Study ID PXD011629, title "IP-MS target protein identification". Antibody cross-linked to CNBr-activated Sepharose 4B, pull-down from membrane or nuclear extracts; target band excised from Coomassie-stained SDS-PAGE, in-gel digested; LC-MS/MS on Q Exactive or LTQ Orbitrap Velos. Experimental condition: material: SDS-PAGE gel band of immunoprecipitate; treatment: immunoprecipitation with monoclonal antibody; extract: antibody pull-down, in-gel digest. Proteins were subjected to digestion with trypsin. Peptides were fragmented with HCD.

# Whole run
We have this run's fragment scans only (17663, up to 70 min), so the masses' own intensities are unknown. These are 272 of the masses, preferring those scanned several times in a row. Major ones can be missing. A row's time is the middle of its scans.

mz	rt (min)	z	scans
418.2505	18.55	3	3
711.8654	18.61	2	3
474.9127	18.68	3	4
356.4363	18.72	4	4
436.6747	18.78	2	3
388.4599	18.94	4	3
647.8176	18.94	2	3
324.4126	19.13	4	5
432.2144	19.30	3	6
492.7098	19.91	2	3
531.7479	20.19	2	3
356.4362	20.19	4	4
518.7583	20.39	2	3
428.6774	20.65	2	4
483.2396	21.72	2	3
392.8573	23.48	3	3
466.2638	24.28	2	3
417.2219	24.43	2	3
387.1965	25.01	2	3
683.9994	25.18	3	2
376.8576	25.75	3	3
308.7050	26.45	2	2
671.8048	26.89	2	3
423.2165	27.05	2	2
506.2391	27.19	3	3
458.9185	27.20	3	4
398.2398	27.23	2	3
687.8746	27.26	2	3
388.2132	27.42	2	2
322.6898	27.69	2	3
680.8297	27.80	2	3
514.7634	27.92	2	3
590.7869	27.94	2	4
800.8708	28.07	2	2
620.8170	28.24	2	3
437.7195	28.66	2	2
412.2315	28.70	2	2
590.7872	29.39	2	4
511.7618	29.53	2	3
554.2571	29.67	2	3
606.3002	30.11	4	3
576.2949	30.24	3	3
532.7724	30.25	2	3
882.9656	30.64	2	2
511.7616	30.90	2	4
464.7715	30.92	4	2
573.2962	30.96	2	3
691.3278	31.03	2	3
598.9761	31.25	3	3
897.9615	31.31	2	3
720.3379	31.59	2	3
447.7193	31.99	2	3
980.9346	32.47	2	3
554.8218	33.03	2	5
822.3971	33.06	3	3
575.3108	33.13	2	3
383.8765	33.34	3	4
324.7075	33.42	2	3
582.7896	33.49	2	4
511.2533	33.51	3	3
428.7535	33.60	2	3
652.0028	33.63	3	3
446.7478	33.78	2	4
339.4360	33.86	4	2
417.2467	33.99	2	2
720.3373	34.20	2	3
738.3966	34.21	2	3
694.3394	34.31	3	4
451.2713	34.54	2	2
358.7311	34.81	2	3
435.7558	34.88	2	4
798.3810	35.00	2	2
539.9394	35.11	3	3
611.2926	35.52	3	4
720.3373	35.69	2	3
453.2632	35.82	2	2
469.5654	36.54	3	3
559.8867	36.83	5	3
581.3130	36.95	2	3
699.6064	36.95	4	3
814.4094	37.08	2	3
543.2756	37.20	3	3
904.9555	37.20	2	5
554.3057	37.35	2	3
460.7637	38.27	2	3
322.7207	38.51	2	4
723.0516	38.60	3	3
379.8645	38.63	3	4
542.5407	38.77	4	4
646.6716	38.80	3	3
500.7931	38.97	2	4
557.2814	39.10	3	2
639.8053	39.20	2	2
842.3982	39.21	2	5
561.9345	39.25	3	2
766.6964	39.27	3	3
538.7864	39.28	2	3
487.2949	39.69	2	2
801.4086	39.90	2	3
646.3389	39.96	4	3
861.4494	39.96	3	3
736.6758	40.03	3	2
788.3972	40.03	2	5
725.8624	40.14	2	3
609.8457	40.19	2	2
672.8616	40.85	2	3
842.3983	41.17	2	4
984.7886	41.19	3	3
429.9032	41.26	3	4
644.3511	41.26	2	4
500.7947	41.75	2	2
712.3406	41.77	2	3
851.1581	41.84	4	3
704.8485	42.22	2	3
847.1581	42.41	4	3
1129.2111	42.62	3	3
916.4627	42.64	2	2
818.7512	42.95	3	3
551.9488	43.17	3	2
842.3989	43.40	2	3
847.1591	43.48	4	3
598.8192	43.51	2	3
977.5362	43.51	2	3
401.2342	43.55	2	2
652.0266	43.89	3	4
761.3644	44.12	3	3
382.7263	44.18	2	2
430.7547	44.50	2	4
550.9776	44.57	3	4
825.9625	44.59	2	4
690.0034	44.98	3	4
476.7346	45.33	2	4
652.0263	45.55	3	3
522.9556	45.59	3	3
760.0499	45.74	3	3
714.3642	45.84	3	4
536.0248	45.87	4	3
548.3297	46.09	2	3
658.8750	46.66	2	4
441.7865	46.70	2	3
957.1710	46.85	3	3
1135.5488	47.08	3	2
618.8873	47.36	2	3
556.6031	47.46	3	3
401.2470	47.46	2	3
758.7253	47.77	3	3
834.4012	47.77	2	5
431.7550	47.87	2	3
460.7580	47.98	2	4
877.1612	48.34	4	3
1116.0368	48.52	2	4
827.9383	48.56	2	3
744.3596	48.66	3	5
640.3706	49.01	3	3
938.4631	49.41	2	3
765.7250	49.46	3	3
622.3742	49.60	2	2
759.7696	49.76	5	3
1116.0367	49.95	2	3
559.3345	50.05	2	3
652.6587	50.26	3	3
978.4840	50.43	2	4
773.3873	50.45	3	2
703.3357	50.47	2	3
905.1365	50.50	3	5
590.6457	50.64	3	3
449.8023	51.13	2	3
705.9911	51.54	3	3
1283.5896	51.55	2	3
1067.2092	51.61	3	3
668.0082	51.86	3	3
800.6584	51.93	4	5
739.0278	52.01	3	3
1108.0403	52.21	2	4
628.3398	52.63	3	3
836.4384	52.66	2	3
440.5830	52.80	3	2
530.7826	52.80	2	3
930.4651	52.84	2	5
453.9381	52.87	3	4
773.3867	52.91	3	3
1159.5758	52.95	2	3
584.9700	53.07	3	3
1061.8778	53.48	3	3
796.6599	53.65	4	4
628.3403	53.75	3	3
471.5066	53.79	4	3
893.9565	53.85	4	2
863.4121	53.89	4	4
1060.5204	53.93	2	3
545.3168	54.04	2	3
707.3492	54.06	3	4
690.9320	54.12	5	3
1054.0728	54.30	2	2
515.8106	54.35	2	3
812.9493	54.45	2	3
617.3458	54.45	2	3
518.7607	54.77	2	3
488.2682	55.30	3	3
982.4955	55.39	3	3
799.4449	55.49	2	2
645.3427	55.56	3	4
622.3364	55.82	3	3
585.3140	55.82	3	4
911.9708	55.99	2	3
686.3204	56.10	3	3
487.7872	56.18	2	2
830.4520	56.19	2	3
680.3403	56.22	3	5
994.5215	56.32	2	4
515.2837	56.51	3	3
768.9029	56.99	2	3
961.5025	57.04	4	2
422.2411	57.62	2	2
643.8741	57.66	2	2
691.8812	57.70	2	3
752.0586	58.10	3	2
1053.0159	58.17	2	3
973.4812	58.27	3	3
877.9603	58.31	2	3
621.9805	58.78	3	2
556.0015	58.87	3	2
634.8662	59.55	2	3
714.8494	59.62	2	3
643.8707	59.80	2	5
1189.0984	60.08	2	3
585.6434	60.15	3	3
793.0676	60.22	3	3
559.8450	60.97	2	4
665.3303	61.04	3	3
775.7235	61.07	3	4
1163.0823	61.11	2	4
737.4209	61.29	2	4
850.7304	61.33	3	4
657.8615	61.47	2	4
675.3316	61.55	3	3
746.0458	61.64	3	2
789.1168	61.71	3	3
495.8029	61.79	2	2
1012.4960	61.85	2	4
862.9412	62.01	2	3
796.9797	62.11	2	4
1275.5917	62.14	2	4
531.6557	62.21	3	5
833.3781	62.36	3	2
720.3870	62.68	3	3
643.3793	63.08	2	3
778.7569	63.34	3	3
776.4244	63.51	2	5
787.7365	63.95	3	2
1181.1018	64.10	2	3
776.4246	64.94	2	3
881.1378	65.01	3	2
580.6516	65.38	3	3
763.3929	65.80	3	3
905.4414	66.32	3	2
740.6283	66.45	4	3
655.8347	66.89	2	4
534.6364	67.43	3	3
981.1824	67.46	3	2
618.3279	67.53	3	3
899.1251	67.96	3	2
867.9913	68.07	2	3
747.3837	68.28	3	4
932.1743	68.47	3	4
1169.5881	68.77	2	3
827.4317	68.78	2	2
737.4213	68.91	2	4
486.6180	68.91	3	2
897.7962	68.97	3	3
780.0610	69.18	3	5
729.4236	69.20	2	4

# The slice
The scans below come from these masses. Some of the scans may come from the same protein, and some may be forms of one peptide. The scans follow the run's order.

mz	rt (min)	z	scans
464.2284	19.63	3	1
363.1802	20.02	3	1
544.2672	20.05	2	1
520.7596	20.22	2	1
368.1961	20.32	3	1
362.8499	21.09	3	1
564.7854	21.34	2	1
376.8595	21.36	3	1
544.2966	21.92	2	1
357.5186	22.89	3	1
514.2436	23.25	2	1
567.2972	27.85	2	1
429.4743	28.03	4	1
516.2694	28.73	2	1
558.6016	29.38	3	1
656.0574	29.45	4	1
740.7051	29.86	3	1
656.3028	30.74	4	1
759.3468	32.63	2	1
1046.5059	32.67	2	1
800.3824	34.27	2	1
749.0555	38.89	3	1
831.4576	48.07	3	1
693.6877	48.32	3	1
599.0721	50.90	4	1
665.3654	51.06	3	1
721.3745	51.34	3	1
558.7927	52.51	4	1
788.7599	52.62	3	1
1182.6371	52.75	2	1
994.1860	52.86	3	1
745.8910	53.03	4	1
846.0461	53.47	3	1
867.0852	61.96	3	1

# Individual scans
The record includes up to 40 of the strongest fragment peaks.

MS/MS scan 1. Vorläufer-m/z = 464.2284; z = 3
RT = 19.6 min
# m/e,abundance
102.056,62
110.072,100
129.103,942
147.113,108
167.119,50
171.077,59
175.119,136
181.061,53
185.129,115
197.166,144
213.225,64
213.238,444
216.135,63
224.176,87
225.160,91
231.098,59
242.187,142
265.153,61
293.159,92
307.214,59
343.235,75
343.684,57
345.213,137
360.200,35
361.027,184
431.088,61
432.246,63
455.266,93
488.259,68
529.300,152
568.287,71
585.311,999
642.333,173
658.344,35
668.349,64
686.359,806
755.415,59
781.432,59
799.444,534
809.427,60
Possible identities:
1. ESTEASKEPSPTK, 0.90
Interpreted peaks: {"102.056": "a1", "129.103": "y1-18", "147.113": "y1", "265.153": "y5^2+", "345.213": "y3", "432.246": "y4", "529.300": "y5", "658.344": "y6"}
Likely also present: KLTPQGQR, 2+, precursor 464.27. Ions: y1 175.119, b2 242.187, b3 343.235, y3 360.200, y4 488.259, y5 585.311, y6 686.359, y7 799.444

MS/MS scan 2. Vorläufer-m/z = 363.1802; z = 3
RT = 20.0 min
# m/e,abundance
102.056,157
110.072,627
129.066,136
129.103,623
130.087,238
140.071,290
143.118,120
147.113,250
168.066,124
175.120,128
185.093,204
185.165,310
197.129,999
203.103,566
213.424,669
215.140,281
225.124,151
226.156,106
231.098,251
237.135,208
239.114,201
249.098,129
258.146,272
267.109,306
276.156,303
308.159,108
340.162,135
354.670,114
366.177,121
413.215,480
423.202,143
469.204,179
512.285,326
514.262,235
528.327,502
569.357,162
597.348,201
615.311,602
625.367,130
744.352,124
Possible identities:
1. ELTETTHEK, 0.99
Interpreted peaks: {"102.056": "a1", "110.072": "imm. H", "129.103": "y1-18", "130.087": "y1-17", "147.113": "y1", "215.140": "a2", "225.124": "b2-18", "258.146": "y2-18", "276.156": "y2", "308.159": "y5^2+", "340.162": "int. TTH", "413.215": "y3", "423.202": "y7^2+", "469.204": "int. ETTH", "514.262": "y4", "615.311": "y5", "744.352": "y6"}

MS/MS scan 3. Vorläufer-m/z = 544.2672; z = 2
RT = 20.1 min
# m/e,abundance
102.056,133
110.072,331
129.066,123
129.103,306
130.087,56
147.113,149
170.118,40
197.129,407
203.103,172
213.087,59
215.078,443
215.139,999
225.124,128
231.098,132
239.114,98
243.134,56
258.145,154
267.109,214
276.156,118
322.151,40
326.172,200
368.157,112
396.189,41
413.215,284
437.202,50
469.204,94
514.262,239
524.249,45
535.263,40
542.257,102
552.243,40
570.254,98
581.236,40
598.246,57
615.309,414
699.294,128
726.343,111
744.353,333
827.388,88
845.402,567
The same neutral mass as scan 2, in a different charge state and at about the same time. Recurring here: that scan's y1, y2, y3, y4, y5 and y6.
Possible identities:
1. ELTETTHEK, 0.99
Interpreted peaks: {"102.056": "a1", "110.072": "imm. H", "129.103": "y1-18", "130.087": "y1-17", "147.113": "y1", "203.103": "int. TT", "213.087": "int. TE-18", "215.139": "a2", "225.124": "b2-18", "231.098": "int. TE", "239.114": "int. TH", "243.134": "b2", "258.145": "y2-18", "267.109": "int. HE", "276.156": "y2", "326.172": "b3-18", "368.157": "int. THE", "396.189": "y3-17", "413.215": "y3", "469.204": "int. ETTH", "514.262": "y4", "535.263": "parent-18^2+", "615.309": "y5", "726.343": "y6-18", "744.353": "y6", "827.388": "y7-18", "845.402": "y7"}

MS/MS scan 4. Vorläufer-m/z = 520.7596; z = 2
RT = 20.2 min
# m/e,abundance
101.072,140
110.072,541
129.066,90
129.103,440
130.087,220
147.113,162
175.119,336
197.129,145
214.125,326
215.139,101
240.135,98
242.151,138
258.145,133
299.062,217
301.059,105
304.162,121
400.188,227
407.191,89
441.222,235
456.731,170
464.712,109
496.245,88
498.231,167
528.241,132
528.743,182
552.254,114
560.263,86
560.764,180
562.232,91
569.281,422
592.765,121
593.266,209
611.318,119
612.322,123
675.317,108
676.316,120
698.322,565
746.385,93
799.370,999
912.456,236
Possible identities:
1. GALTEQHER, 0.99
Interpreted peaks: {"101.072": "a2", "110.072": "imm. H", "129.066": "b2", "175.119": "y1", "197.129": "int. LT-18", "215.139": "int. LT", "242.151": "b3", "304.162": "y2", "400.188": "y6^2+", "441.222": "y3", "456.731": "y7^2+", "552.254": "y4-17", "569.281": "y4", "698.322": "y5", "799.370": "y6", "912.456": "y7"}

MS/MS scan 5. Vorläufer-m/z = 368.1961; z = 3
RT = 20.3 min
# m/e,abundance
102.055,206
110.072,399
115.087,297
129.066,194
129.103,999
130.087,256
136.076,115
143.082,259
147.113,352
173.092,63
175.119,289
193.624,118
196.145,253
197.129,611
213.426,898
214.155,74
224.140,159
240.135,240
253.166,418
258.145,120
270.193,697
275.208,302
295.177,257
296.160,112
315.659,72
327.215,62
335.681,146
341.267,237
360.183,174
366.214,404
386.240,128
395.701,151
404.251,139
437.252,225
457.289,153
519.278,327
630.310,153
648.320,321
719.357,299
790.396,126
Possible identities:
1. QLAAAEDEKK, 0.99
Interpreted peaks: {"102.055": "imm. E", "129.103": "y1-18", "130.087": "y1-17", "147.113": "y1", "193.624": "y3-18^2+", "214.155": "a2", "224.140": "b2-18", "275.208": "y2", "295.177": "b3-18", "296.160": "b3-17", "315.659": "y5-18^2+", "360.183": "y6^2+", "366.214": "b4-18", "386.240": "y3-18", "395.701": "y7^2+", "404.251": "y3", "437.252": "b5-18", "519.278": "y4", "630.310": "y5-18", "648.320": "y5", "719.357": "y6", "790.396": "y7"}

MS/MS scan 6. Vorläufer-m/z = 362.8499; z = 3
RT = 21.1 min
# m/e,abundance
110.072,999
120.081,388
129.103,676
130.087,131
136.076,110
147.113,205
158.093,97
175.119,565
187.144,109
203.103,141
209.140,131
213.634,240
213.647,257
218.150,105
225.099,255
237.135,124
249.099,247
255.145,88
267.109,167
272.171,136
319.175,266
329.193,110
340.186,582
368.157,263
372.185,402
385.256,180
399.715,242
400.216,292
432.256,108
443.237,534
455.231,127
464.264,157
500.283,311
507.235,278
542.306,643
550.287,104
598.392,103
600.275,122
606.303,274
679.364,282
Possible identities:
1. LTEHVNAM(ox)R, 0.99
Interpreted peaks: {"110.072": "imm. H", "158.093": "y1-17", "175.119": "y1", "187.144": "a2", "329.193": "y3-64", "340.186": "y6-64^2+", "368.157": "int. TEH", "372.185": "y6^2+", "443.237": "y4-64", "507.235": "y4", "542.306": "y5-64", "606.303": "y5", "679.364": "y6-64"}

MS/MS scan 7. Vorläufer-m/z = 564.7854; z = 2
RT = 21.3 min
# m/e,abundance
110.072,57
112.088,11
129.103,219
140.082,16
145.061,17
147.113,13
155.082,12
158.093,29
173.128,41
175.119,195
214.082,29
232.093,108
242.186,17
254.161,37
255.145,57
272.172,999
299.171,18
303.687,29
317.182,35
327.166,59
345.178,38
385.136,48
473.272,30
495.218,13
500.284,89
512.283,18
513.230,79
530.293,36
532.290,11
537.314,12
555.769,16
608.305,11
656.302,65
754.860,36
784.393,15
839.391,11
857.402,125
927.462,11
Possible identities:
1. SGSLKGPDDPR, 0.99
Interpreted peaks: {"112.088": "imm. R-17", "145.061": "b2", "155.082": "int. GP", "158.093": "y1-17", "175.119": "y1", "214.082": "b3-18", "232.093": "b3", "242.186": "int. LK", "254.161": "y2-18", "255.145": "y2-17", "272.172": "y2", "317.182": "a4", "327.166": "b4-18", "345.178": "b4", "385.136": "int. GPDD", "473.272": "b5", "512.283": "b6-18", "530.293": "b6", "656.302": "y6", "784.393": "y7", "839.391": "b9-18", "857.402": "b9"}

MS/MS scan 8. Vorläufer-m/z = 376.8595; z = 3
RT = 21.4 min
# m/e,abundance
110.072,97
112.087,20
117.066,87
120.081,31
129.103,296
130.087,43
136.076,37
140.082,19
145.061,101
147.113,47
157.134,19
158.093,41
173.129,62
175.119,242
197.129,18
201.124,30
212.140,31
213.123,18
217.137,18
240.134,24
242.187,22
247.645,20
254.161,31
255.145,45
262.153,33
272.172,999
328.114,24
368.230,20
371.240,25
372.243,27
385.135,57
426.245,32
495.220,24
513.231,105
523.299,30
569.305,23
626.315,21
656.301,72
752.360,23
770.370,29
Same neutral mass as scan 7, at another charge and at about the same time. Shared peaks include that scan's b2, y1, y2 and y6.
Possible identities:
1. SGSLKGPDDPR, 0.90
Interpreted peaks: {"112.087": "imm. R-17", "117.066": "a2", "145.061": "b2", "158.093": "y1-17", "173.129": "int. SL-28", "175.119": "y1", "201.124": "int. SL", "242.187": "int. LK", "254.161": "y2-18", "255.145": "y2-17", "272.172": "y2", "328.114": "int. PDD", "385.135": "int. GPDD", "656.301": "y6"}

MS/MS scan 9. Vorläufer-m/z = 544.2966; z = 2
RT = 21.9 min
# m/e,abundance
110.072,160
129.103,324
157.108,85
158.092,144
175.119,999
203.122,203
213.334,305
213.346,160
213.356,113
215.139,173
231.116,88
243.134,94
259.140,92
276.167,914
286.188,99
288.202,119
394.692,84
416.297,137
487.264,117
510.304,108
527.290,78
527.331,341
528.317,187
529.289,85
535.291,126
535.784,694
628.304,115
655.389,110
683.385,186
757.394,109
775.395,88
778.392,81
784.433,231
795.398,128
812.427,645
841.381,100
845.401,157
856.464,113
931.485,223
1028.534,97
Possible identities:
1. RGVSSPVETR, 0.99
Interpreted peaks: {"157.108": "y1-18", "158.092": "y1-17", "175.119": "y1", "259.140": "y2-17", "276.167": "y2", "487.264": "b5", "535.291": "parent-18^2+", "535.784": "parent-17^2+", "655.389": "a7", "683.385": "b7", "775.395": "y7", "784.433": "a8", "795.398": "b8-17", "812.427": "b8", "931.485": "y9"}

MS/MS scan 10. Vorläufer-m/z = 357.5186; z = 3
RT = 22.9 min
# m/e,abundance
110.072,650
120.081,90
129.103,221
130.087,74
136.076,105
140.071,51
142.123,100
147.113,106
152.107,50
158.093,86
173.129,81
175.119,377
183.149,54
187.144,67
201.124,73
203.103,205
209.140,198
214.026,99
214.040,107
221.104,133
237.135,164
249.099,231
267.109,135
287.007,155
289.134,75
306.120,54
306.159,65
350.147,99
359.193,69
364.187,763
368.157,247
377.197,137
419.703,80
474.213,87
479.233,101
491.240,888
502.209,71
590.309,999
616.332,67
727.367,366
Compared with scan 6, this peptide measures about 15.99 Da lighter. The peaks in common include that scan's y1. Moved by the same mass, divided by the ion's charge: scan 6's y4 to 491.240, y5 to 590.309, y6^2+ to 364.187.
Possible identities:
1. LTEHVNAMR, 0.99
Interpreted peaks: {"110.072": "imm. H", "158.093": "y1-17", "175.119": "y1", "187.144": "a2", "209.140": "int. HV-28", "237.135": "int. HV", "249.099": "int. EH-18", "267.109": "int. EH", "289.134": "y2-17", "306.159": "y2", "350.147": "int. TEH-18", "364.187": "y6^2+", "368.157": "int. TEH", "377.197": "y3", "419.703": "y7-18^2+", "474.213": "y4-17", "479.233": "y8^2+", "491.240": "y4", "590.309": "y5", "727.367": "y6"}

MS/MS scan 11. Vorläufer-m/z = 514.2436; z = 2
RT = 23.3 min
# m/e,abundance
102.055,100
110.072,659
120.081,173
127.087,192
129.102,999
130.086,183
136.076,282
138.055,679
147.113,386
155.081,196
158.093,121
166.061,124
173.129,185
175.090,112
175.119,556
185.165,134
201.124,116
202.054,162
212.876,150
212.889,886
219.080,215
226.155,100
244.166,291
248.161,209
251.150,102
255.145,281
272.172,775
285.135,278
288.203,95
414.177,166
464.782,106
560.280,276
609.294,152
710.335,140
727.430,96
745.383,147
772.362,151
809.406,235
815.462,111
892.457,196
Possible identities:
1. AM(ox)VTETMTK, 0.90
Interpreted peaks: {"102.055": "imm. E", "129.102": "y1-18", "130.086": "y1-17", "147.113": "y1", "155.081": "b2-64", "219.080": "b2", "248.161": "y2", "609.294": "y5", "710.335": "y6", "809.406": "y7"}

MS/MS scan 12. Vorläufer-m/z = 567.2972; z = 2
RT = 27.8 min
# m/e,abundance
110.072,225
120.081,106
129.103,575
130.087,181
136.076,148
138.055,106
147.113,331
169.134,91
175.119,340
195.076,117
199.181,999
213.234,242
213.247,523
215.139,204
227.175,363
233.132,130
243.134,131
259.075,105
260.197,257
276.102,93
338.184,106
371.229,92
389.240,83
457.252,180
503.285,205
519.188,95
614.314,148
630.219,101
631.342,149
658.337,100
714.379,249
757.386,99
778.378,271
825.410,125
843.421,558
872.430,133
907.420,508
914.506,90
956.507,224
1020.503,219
Possible identities:
1. ILEM(ox)QNELK, 0.99
Interpreted peaks: {"129.103": "y1-18", "130.087": "y1-17", "147.113": "y1", "199.181": "a2", "215.139": "int. LE-28", "227.175": "b2", "243.134": "int. LE", "260.197": "y2", "276.102": "int. M(ox)Q", "371.229": "y3-18", "389.240": "y3", "503.285": "y4", "519.188": "int. EM(ox)QN", "614.314": "y5-17", "631.342": "y5", "714.379": "y6-64", "778.378": "y6", "843.421": "y7-64", "907.420": "y7", "956.507": "y8-64", "1020.503": "y8"}

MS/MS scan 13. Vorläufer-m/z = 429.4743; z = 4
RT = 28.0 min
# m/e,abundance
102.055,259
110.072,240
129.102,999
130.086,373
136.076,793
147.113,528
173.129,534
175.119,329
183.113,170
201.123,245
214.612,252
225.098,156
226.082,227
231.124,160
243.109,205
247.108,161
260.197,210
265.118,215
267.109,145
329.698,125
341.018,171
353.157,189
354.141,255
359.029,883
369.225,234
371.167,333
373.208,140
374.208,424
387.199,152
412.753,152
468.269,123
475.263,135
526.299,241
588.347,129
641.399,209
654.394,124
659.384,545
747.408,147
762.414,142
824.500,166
Possible identities:
1. QNQVEYEGLKHEIK, 0.99
Interpreted peaks: {"102.055": "imm. E", "110.072": "imm. H", "129.102": "y1-18", "130.086": "y1-17", "136.076": "imm. Y", "147.113": "y1", "225.098": "b2-18", "226.082": "b2-17", "243.109": "b2", "260.197": "y2", "353.157": "b3-18", "354.141": "b3-17", "371.167": "b3", "412.753": "y7^2+", "468.269": "y8-18^2+", "526.299": "y4", "654.394": "y5", "824.500": "y7"}

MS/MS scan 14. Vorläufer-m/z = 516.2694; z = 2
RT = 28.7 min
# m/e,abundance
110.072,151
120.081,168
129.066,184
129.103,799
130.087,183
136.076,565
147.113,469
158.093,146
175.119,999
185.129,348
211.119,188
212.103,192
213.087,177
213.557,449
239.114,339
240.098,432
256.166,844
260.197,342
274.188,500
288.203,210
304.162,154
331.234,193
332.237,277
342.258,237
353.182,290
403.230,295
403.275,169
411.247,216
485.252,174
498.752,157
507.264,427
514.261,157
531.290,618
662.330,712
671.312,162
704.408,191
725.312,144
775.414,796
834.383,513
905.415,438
Possible identities:
1. QQLMQVER, 0.99
Interpreted peaks: {"158.093": "y1-17", "175.119": "y1", "239.114": "b2-18", "240.098": "b2-17", "304.162": "y2", "353.182": "b3-17", "403.230": "y3", "507.264": "parent-18^2+", "514.261": "y4-17", "531.290": "y4", "662.330": "y5", "775.414": "y6"}

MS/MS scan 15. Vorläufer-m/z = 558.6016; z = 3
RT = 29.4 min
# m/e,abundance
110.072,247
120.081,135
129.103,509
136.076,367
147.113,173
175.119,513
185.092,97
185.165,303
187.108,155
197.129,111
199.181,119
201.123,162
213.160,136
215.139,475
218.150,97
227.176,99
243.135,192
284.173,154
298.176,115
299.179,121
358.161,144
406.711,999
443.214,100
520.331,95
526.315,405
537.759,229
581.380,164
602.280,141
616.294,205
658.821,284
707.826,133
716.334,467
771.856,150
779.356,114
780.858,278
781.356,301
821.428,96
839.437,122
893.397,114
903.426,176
Possible identities:
1. LEDLEFDHEQSRR, 0.99
Interpreted peaks: {"110.072": "imm. H", "120.081": "imm. F", "175.119": "y1", "215.139": "a2", "243.135": "b2", "358.161": "b3", "406.711": "y6^2+", "537.759": "y8^2+", "602.280": "y9^2+", "658.821": "y10^2+", "707.826": "y11-17^2+", "716.334": "y11^2+", "771.856": "y12-18^2+", "780.858": "y12^2+", "781.356": "y12^2+ isotope"}

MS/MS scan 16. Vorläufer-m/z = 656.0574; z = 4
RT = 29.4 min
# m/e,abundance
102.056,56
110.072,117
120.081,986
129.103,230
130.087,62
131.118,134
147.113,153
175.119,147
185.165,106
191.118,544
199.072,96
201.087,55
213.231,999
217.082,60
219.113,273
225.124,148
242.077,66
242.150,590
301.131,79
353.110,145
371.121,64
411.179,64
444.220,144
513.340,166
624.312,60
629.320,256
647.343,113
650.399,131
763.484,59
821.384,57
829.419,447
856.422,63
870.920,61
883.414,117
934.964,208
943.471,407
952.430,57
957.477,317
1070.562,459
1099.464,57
Possible identities:
1. FAEDGSEPNNDDKMNGHIHGPLVK, 0.90
Interpreted peaks: {"102.056": "imm. E", "110.072": "imm. H", "120.081": "imm. F", "129.103": "y1-18", "130.087": "y1-17", "147.113": "y1", "191.118": "a2", "199.072": "int. SE-18", "201.087": "int. AE", "217.082": "int. SE", "219.113": "b2", "513.340": "y5", "629.320": "y17^3+", "650.399": "y6", "763.484": "y7", "934.964": "y17-17^2+", "943.471": "y17^2+"}

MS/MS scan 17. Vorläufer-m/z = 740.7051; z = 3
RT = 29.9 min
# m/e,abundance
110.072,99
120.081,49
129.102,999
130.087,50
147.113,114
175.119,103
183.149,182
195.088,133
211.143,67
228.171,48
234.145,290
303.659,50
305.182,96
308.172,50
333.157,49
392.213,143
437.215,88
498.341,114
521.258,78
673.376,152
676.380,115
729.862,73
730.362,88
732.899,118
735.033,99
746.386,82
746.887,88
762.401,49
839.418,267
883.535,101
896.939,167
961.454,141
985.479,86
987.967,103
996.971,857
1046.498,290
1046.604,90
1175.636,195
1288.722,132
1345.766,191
Possible identities:
1. KVAEDGETREETLLQESASK, 0.99
Interpreted peaks: {"129.102": "y1-18", "130.087": "y1-17", "147.113": "y1", "211.143": "b2-17", "228.171": "b2", "234.145": "y2", "305.182": "y3", "392.213": "y4", "521.258": "y5", "729.862": "b13^2+", "730.362": "b13^2+ isotope", "735.033": "parent-17^3+", "746.386": "y13^2+", "746.887": "y13^2+ isotope", "762.401": "y7", "839.418": "y15^2+", "896.939": "y16^2+", "961.454": "y17^2+", "985.479": "b18-17^2+", "987.967": "y18-18^2+", "996.971": "y18^2+", "1046.498": "y19^2+"}

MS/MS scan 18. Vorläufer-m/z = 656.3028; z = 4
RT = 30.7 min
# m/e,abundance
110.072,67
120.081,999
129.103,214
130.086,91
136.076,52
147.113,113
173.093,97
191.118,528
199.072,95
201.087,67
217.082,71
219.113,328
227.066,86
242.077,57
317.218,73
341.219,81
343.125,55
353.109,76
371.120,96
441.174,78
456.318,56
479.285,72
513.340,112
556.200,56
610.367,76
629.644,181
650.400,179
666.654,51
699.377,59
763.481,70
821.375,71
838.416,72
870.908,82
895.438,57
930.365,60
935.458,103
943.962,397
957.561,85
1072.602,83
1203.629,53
Against scan 16, the neutral mass is about 0.98 Da heavier. Recurring here: that scan's b2, y1, y5, y6 and y7. Shifted by that mass, divided by the ion's charge: that scan's y17^2+ to 943.962, y17^3+ to 629.644.
Possible identities:
1. FAEDGSEPNNDDKMN(deam)GHIHGPLVK, 0.98
Interpreted peaks: {"110.072": "imm. H", "120.081": "imm. F", "129.103": "y1-18", "130.086": "y1-17", "147.113": "y1", "173.093": "int. AE-28", "191.118": "a2", "199.072": "int. SE-18", "201.087": "int. AE", "217.082": "int. SE", "219.113": "b2", "441.174": "int. PNND", "456.318": "y4", "479.285": "y9^2+", "513.340": "y5", "556.200": "int. PNNDD", "629.644": "y17^3+", "650.400": "y6", "763.481": "y7", "838.416": "y15^2+", "895.438": "y16^2+", "930.365": "b17^2+", "935.458": "y17-17^2+", "943.962": "y17^2+", "957.561": "y9", "1203.629": "y11"}

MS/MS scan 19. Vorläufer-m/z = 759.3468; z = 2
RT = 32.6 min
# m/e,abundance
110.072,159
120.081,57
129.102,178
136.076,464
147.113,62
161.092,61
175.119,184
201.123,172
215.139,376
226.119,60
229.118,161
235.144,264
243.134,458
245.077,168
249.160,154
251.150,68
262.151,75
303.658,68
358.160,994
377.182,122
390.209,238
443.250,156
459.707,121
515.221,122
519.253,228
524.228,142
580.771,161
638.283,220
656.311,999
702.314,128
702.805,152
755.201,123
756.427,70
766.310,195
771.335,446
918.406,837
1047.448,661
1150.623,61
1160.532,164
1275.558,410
Against scan 15, this peptide measures about 156.10 Da lighter. Shared peaks include scan 15's b2, b3 and y1. Moved by the same mass, divided by the ion's charge: scan 15's y8^2+ to 459.707 (y7^2+ here), y9^2+ to 524.228 (y8^2+ here), y10^2+ to 580.771 (y9^2+ here), y11^2+ to 638.283 (y10^2+ here), y12^2+ to 702.805 (y11^2+ here).
Possible identities:
1. LEDLEFDHEQSR, 0.99
Interpreted peaks: {"110.072": "imm. H", "120.081": "imm. F", "175.119": "y1", "201.123": "int. DL-28", "215.139": "a2", "229.118": "int. DL", "243.134": "b2", "245.077": "int. ED", "262.151": "y2", "358.160": "b3", "390.209": "y3", "459.707": "y7^2+", "515.221": "y8-18^2+", "519.253": "y4", "524.228": "y8^2+", "580.771": "y9^2+", "638.283": "y10^2+", "656.311": "y5", "702.805": "y11^2+", "771.335": "y6", "918.406": "y7", "1047.448": "y8", "1160.532": "y9", "1275.558": "y10"}

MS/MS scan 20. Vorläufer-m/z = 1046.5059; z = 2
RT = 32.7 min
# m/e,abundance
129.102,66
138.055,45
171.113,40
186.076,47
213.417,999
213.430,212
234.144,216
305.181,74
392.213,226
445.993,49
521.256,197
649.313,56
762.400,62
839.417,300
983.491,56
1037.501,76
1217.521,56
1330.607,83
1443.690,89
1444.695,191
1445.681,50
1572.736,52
Compared with scan 17, this peptide measures about 128.10 Da lighter. The peaks in common include scan 17's y2, y3, y4, y5, y7 and y15^2+.
Possible identities:
1. VAEDGETREETLLQESASK, 0.99
Interpreted peaks: {"129.102": "y1-18", "171.113": "b2", "234.144": "y2", "305.181": "y3", "392.213": "y4", "521.256": "y5", "649.313": "y6", "762.400": "y7", "839.417": "y15^2+", "1037.501": "parent-18^2+", "1217.521": "b11", "1330.607": "b12", "1443.690": "b13"}

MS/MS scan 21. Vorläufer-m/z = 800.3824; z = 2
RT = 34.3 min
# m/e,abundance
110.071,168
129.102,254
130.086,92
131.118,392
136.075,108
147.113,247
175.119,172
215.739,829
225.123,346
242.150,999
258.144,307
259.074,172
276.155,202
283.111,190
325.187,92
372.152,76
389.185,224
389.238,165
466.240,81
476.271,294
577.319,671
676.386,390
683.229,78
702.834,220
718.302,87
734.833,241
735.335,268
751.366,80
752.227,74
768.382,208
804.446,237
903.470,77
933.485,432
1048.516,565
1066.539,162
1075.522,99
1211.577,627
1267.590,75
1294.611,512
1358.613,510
Possible identities:
1. IQM(ox)YDEQVTSLEK, 0.99
Interpreted peaks: {"129.102": "y1-18", "130.086": "y1-17", "136.075": "imm. Y", "147.113": "y1", "225.123": "b2-17", "242.150": "b2", "258.144": "y2-18", "276.155": "y2", "325.187": "b3-64", "389.185": "b3", "389.238": "y3", "476.271": "y4", "577.319": "y5", "676.386": "y6", "734.833": "y12-18^2+", "735.335": "y12-18^2+ isotope", "768.382": "parent-64^2+", "804.446": "y7", "933.485": "y8", "1048.516": "y9", "1211.577": "y10", "1294.611": "y11-64", "1358.613": "y11"}

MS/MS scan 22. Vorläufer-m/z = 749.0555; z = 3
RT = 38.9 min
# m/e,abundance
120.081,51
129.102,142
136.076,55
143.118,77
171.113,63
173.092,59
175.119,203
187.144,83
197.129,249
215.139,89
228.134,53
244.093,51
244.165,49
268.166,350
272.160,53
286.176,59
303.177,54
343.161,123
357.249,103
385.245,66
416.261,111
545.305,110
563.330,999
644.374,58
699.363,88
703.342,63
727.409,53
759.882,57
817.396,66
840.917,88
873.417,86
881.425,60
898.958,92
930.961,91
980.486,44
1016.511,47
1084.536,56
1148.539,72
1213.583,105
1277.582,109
Possible identities:
1. LTAVVQDLKENNEM(ox)VELQR, 0.99
Interpreted peaks: {"143.118": "int. AV-28", "171.113": "int. AV", "173.092": "int. TA", "175.119": "y1", "187.144": "a2", "197.129": "b2-18", "215.139": "b2", "228.134": "int. VQ", "244.093": "int. QD", "268.166": "b3-18", "272.160": "int. TAV", "286.176": "b3", "303.177": "y2", "343.161": "int. VQD", "357.249": "a4", "385.245": "b4", "416.261": "y3", "545.305": "y4", "644.374": "y5", "703.342": "y11^2+", "727.409": "y6-64", "759.882": "y12^2+", "817.396": "y13^2+", "881.425": "y14^2+", "898.958": "y15-64^2+", "930.961": "y15^2+", "980.486": "y16^2+", "1084.536": "y9-64", "1148.539": "y9", "1213.583": "y10-64", "1277.582": "y10"}

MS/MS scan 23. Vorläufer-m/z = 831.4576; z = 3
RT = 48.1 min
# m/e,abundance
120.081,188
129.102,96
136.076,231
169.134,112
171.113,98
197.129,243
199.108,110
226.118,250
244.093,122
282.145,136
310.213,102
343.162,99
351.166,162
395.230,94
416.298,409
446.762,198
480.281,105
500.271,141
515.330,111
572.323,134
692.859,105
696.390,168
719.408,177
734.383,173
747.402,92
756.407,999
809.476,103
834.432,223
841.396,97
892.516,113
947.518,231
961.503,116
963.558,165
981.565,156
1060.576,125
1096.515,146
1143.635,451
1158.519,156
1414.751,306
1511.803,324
Possible identities:
1. TPTISPVITAPPSSPVLDTSDIRK, 0.90
Interpreted peaks: {"129.102": "y1-18", "169.134": "int. PV-28", "171.113": "a2", "197.129": "int. PV", "199.108": "b2", "282.145": "b3-18", "310.213": "int. PVI", "395.230": "b4-18", "416.298": "y3", "500.271": "b5", "572.323": "y10^2+", "696.390": "b7", "719.408": "y6", "747.402": "y14-18^2+", "756.407": "y14^2+", "809.476": "b8", "834.432": "y7", "892.516": "b9-18", "947.518": "y8", "963.558": "b10-18", "981.565": "b10", "1143.635": "y10", "1414.751": "y13", "1511.803": "y14"}

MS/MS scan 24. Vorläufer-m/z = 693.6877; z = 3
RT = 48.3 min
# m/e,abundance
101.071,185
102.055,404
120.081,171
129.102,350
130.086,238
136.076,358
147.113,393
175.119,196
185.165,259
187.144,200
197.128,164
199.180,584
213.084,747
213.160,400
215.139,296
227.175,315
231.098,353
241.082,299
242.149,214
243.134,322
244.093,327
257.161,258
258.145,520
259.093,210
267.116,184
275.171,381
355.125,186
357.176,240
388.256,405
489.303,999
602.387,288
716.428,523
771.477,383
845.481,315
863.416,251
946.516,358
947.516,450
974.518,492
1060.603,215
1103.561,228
Possible identities:
1. LLQDYTELEEENITLQK, 0.99
Interpreted peaks: {"101.071": "imm. Q", "102.055": "imm. E", "129.102": "y1-18", "130.086": "y1-17", "136.076": "imm. Y", "147.113": "y1", "187.144": "int. IT-28", "197.128": "int. IT-18", "199.180": "a2", "215.139": "int. IT", "227.175": "b2", "231.098": "int. TE", "241.082": "int. EE-18", "242.149": "int. LQ", "243.134": "int. EL", "244.093": "int. QD", "257.161": "y2-18", "258.145": "y2-17", "259.093": "int. EE", "275.171": "y2", "357.176": "int. LQD", "388.256": "y3", "489.303": "y4", "602.387": "y5", "716.428": "y6", "845.481": "y7", "863.416": "b7", "974.518": "y8", "1103.561": "y9"}

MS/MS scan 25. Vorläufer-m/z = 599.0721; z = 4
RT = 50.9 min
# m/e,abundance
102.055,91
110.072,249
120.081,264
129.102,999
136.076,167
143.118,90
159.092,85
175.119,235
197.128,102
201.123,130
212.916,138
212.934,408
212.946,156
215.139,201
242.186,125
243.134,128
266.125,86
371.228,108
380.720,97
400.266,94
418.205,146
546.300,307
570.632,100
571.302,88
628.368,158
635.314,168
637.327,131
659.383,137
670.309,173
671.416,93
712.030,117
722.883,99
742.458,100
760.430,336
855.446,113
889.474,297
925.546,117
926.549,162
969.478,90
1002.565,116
Possible identities:
1. LKEIAEHQLEEALETLKNER, 0.99
Interpreted peaks: {"102.055": "imm. E", "110.072": "imm. H", "175.119": "y1", "242.186": "b2", "371.228": "b3", "380.720": "y6^2+", "418.205": "y3", "546.300": "y4", "570.632": "y14^3+", "637.327": "y16^3+", "659.383": "y5", "722.883": "y12^2+", "760.430": "y6", "855.446": "y14^2+", "889.474": "y7", "1002.565": "y8"}

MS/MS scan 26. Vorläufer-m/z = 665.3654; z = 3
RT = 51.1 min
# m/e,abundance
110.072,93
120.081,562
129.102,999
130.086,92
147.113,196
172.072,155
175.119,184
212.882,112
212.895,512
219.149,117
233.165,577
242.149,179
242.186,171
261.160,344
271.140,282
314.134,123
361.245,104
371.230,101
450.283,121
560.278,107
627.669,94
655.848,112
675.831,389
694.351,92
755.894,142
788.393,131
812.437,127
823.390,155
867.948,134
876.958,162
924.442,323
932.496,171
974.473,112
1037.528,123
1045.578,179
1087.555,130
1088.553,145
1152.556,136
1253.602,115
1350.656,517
Against scan 25, this peptide measures about 399.18 Da lighter. Recurring here: scan 25's b2 and b3. Shifted by that mass, divided by the ion's charge: that scan's y4 to 147.113 (y1 here), y6 to 361.245 (y3 here), y14^2+ to 655.848 (y11^2+ here).
Possible identities:
1. LKEIAEHQLEEALETLK, 0.99
Interpreted peaks: {"110.072": "imm. H", "129.102": "y1-18", "130.086": "y1-17", "147.113": "y1", "242.186": "b2", "361.245": "y3", "371.230": "b3", "627.669": "y16^3+", "655.848": "y11^2+", "755.894": "y13^2+", "812.437": "y14^2+", "867.948": "b15^2+", "876.958": "y15^2+", "932.496": "y8", "1045.578": "y9"}
Likely also present: LFVGNLPTDITEEDFKR, 3+, precursor 665.35. Ions: y1 175.119, b2 261.160, y3 450.283, y5 694.351, y6 823.390, y7 924.442, y8 1037.528, y9 1152.556, y10 1253.602, y11 1350.656

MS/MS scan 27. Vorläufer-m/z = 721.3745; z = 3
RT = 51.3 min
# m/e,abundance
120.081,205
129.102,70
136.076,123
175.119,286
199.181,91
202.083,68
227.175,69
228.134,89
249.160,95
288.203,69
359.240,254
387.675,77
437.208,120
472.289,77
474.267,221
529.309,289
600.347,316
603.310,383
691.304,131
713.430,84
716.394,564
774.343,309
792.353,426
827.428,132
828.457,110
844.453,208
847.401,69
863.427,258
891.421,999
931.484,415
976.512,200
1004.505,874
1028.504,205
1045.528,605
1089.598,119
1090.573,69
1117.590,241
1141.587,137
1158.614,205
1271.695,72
Possible identities:
1. RFEEETVLLNSQLEDAIR, 0.99
Interpreted peaks: {"120.081": "imm. F", "175.119": "y1", "199.181": "int. LL-28", "202.083": "int. NS", "227.175": "int. LL", "228.134": "int. LN", "288.203": "y2", "359.240": "y3", "387.675": "b6-18^2+", "437.208": "b7-18^2+", "474.267": "y4", "603.310": "y5", "691.304": "b5", "716.394": "y6", "774.343": "b6-18", "792.353": "b6", "827.428": "y7-17", "844.453": "y7", "863.427": "a7", "891.421": "b7", "931.484": "y8", "976.512": "a8", "1004.505": "b8", "1028.504": "y9-17", "1045.528": "y9", "1089.598": "a9", "1117.590": "b9", "1141.587": "y10-17", "1158.614": "y10", "1271.695": "y11"}
Likely also present: EHINLGC(cam)DMDFDIAGPSIR, 3+, precursor 720.67. Ions: y4 472.289, y5 529.309, y6 600.347, y7 713.430, y8 828.457

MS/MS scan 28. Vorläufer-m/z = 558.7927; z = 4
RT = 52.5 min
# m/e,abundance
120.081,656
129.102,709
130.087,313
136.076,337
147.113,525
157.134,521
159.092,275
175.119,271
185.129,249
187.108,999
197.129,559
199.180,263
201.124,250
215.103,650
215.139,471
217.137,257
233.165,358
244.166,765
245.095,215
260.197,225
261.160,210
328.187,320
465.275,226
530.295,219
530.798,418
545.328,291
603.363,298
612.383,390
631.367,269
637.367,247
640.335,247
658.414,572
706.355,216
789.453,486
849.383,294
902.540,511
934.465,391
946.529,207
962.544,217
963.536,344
Possible identities:
1. ELAPM(ox)IDKDKEALMEEILK, 0.65
2. ELAPMIDKDKEALM(ox)EEILK, 0.25
Positional isomers that this scan does not fully resolve.
Interpreted peaks under the best match: {"129.102": "y1-18", "130.087": "y1-17", "147.113": "y1", "215.139": "a2", "260.197": "y2", "631.367": "y5", "640.335": "y16^3+", "946.529": "y8"}

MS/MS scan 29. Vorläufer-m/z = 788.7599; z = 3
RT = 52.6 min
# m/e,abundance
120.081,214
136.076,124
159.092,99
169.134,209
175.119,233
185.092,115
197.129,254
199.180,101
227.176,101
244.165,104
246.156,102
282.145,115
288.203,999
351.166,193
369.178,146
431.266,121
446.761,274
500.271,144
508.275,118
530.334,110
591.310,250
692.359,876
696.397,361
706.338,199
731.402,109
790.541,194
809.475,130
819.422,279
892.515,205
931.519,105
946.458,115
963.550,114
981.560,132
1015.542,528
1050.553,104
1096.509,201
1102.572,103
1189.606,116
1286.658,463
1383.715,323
Relative to scan 23, the neutral mass is about 128.09 Da lighter. Recurring here: that scan's b5, b7, b8 and b10. Shifted by that mass: scan 23's y3 to 288.203 (y2 here), y6 to 591.310 (y5 here), y7 to 706.338 (y6 here), y8 to 819.422 (y7 here), y10 to 1015.542 (y9 here).
Possible identities:
1. TPTISPVITAPPSSPVLDTSDIR, 0.98
Interpreted peaks: {"169.134": "int. PV-28", "175.119": "y1", "185.092": "int. SP", "197.129": "int. PV", "282.145": "b3-18", "288.203": "y2", "369.178": "int. PPSS", "500.271": "b5", "508.275": "y9^2+", "591.310": "y5", "692.359": "y13^2+", "696.397": "b7", "706.338": "y6", "809.475": "b8", "819.422": "y7", "892.515": "b9-18", "963.550": "b10-18", "981.560": "b10", "1015.542": "y9", "1102.572": "y10", "1189.606": "y11", "1286.658": "y12", "1383.715": "y13"}

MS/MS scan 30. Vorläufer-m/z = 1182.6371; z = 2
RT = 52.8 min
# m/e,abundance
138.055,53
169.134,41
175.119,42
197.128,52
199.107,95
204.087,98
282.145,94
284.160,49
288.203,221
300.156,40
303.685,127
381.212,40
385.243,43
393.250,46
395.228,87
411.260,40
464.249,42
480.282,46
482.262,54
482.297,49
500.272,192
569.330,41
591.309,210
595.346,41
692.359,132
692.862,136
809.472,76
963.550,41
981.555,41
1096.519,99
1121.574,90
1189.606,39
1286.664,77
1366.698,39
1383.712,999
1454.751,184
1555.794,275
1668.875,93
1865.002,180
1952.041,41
The same neutral mass as scan 29, in a different charge state and at about the same time. Shared peaks include that scan's b10, y1, y2, y5, y11, y12, y13 and y13^2+.
Possible identities:
1. TPTISPVITAPPSSPVLDTSDIR, 0.99
Interpreted peaks: {"169.134": "int. PV-28", "175.119": "y1", "197.128": "int. PV", "199.107": "b2", "282.145": "b3-18", "284.160": "int. SPV", "288.203": "y2", "300.156": "b3", "385.243": "int. VITA", "395.228": "b4-18", "411.260": "int. PVIT", "482.262": "b5-18", "482.297": "int. PVITA", "500.272": "b5", "591.309": "y5", "595.346": "int. PTISPV", "692.359": "y13^2+", "692.862": "y13^2+ isotope", "809.472": "b8", "963.550": "b10-18", "981.555": "b10", "1189.606": "y11", "1286.664": "y12", "1383.712": "y13", "1454.751": "y14", "1555.794": "y15", "1668.875": "y16", "1865.002": "y18", "1952.041": "y19"}

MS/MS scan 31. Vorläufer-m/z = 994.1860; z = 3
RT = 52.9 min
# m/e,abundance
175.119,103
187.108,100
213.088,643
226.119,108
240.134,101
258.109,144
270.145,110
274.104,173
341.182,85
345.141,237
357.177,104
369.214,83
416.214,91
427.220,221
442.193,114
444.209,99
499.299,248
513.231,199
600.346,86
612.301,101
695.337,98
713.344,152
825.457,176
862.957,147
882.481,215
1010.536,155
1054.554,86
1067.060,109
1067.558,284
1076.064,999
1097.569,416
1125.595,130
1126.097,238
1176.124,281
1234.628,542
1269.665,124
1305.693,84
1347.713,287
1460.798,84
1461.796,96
Possible identities:
1. VSGEASVTVPTIDTYLLHSQGPQTPNIR, 0.99
Interpreted peaks: {"175.119": "y1", "187.108": "b2", "226.119": "b3-18", "258.109": "int. GEA", "274.104": "int. SGE", "345.141": "int. SGEA", "416.214": "a5", "427.220": "int. PTID", "444.209": "b5", "499.299": "y4", "513.231": "b6-18", "600.346": "y5", "612.301": "b7-18", "713.344": "b8-18", "825.457": "y7", "862.957": "y15^2+", "882.481": "y8", "1010.536": "y9", "1067.060": "y19-18^2+", "1067.558": "y19-17^2+", "1076.064": "y19^2+", "1097.569": "y10", "1125.595": "y20^2+", "1126.097": "y20^2+ isotope", "1176.124": "y21^2+", "1234.628": "y11", "1347.713": "y12", "1460.798": "y13", "1461.796": "y13 isotope"}

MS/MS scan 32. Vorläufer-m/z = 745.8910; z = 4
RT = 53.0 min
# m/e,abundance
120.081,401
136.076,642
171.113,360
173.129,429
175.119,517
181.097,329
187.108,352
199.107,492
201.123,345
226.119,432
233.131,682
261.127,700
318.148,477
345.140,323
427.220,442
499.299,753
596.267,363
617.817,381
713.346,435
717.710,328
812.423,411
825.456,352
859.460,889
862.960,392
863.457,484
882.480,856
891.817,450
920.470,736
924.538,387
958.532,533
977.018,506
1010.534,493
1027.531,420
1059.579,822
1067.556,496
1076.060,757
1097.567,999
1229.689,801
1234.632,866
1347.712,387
The same neutral mass as scan 31, in a different charge state and at about the same time. The peaks in common include that scan's y7, y8, y9, y10, y11, y12, y15^2+ and y19^2+.
Possible identities:
1. VSGEASVTVPTIDTYLLHSQGPQTPNIR, 0.99
Interpreted peaks: {"136.076": "imm. Y", "171.113": "int. PT-28", "173.129": "int. VT-28", "175.119": "y1", "181.097": "int. PT-18", "187.108": "b2", "199.107": "int. PT", "201.123": "int. VT", "226.119": "b3-18", "345.140": "int. SGEA", "427.220": "int. PTID", "499.299": "y4", "617.817": "y11^2+", "713.346": "b8-18", "717.710": "y19^3+", "812.423": "y14^2+", "825.456": "y7", "862.960": "y15^2+", "863.457": "y15^2+ isotope", "882.480": "y8", "920.470": "y16^2+", "977.018": "y17^2+", "1010.534": "y9", "1027.531": "y18^2+", "1067.556": "y19-17^2+", "1076.060": "y19^2+", "1097.567": "y10", "1234.632": "y11", "1347.712": "y12"}

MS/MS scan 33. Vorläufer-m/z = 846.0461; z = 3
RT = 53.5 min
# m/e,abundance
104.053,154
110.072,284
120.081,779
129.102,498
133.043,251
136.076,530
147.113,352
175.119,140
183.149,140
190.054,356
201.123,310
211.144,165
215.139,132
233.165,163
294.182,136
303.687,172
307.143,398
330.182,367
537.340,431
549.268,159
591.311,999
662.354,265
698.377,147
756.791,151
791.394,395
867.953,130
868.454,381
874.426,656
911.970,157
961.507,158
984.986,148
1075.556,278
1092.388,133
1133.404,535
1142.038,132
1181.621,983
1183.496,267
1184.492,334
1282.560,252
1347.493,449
Possible identities:
1. DSGEEAHDYEVDINGLEILEC(cam)K isolated at M+1, 0.90
Interpreted peaks: {"110.072": "imm. H", "129.102": "y1-18", "133.043": "imm. C(cam)", "136.076": "imm. Y", "147.113": "y1", "307.143": "y2", "549.268": "y4", "662.354": "y5", "791.394": "y6", "961.507": "y8", "1075.556": "y9", "1133.404": "b10", "1347.493": "b12"}

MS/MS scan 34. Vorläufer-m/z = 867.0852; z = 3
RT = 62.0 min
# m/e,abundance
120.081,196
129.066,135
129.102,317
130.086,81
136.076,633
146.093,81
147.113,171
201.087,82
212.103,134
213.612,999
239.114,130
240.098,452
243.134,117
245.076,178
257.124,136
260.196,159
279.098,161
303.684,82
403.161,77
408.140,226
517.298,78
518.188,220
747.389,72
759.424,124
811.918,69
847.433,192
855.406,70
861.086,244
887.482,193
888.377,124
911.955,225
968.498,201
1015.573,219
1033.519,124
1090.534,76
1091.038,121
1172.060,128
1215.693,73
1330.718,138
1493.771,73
Possible identities:
1. QQYDELEAEYDSLKQELEQLK, 0.99
Interpreted peaks: {"129.102": "y1-18", "130.086": "y1-17", "136.076": "imm. Y", "147.113": "y1", "201.087": "int. EA", "239.114": "b2-18", "240.098": "b2-17", "243.134": "int. EL", "245.076": "int. DE", "257.124": "b2", "260.196": "y2", "279.098": "int. YD", "403.161": "b3-17", "408.140": "int. YDE", "517.298": "y4", "518.188": "b4-17", "747.389": "y12^2+", "759.424": "y6", "811.918": "y13^2+", "847.433": "y14^2+", "861.086": "parent-18^3+", "887.482": "y7", "888.377": "b7-18", "911.955": "y15^2+", "968.498": "y16^2+", "1015.573": "y8", "1090.534": "y18^2+", "1091.038": "y18^2+ isotope", "1172.060": "y19^2+", "1215.693": "y10", "1330.718": "y11", "1493.771": "y12"}

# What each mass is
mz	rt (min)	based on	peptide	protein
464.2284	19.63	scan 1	ESTEASKEPSPTK	BICD1
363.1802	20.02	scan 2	ELTETTHEK	BICD1
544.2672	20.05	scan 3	ELTETTHEK	BICD1
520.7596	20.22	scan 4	GALTEQHER	BICD1
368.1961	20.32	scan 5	QLAAAEDEKK	BICD1 (or a close relative)
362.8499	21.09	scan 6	LTEHVNAM(ox)R	BICD1
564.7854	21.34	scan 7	SGSLKGPDDPR	BICD1
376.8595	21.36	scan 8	SGSLKGPDDPR	BICD1
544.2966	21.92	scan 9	RGVSSPVETR	BICD1
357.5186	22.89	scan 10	LTEHVNAMR	BICD1
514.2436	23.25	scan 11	AM(ox)VTETMTK	BICD1
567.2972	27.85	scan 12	ILEM(ox)QNELK	BICD1
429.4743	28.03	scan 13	QNQVEYEGLKHEIK	BICD1
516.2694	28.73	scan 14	QQLMQVER	BICD1
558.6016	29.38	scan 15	LEDLEFDHEQSRR	BICD1
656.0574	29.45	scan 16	FAEDGSEPNNDDKMNGHIHGPLVK	BICD1
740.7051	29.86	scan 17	KVAEDGETREETLLQESASK	BICD1
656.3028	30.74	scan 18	FAEDGSEPNNDDKMN(deam)GHIHGPLVK	BICD1
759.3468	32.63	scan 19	LEDLEFDHEQSR	BICD1
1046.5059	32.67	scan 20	VAEDGETREETLLQESASK	BICD1
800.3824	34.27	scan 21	IQM(ox)YDEQVTSLEK	BICD1
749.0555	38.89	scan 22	LTAVVQDLKENNEM(ox)VELQR	BICD1
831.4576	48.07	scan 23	TPTISPVITAPPSSPVLDTSDIRK	BICD1
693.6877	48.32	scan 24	LLQDYTELEEENITLQK	BICD1
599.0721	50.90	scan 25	LKEIAEHQLEEALETLKNER	BICD1
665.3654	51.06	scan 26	LKEIAEHQLEEALETLK	BICD1
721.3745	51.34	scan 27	RFEEETVLLNSQLEDAIR	BICD1
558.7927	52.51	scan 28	ELAPM(ox)IDKDKEALMEEILK (site uncertain)	BICD1
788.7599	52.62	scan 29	TPTISPVITAPPSSPVLDTSDIR	BICD1
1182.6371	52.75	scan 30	TPTISPVITAPPSSPVLDTSDIR	BICD1
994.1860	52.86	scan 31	VSGEASVTVPTIDTYLLHSQGPQTPNIR	BICD1
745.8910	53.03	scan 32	VSGEASVTVPTIDTYLLHSQGPQTPNIR	BICD1
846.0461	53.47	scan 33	DSGEEAHDYEVDINGLEILEC(cam)K isolated at M+1	BICD1
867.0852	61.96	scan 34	QQYDELEAEYDSLKQELEQLK	BICD1

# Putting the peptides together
- Scans 1, 2, 3, 4, 5, 6, 7, 8, 9, 10, 11, 12, 13, 14, 15, 16, 17, 18, 19, 20, 21, 22, 23, 24, 25, 26, 27, 28, 29, 30, 31, 32, 33 and 34: 28 peptides of Protein bicaudal D homolog 1 (BICD1, Q96G01, Homo sapiens). These scans cover residues 23-31, 50-70, 82-101, 109-117, 133-151, 168-184, 191-242, 272-295, 331-338, 359-367, 371-379, 398-419, 459-471, 546-556, 566-575, 584-620, 658-676, 718-726, 765-774, 794-806 and 821-848 of its 975 residues. 1 of the peptides could also come from a close relative.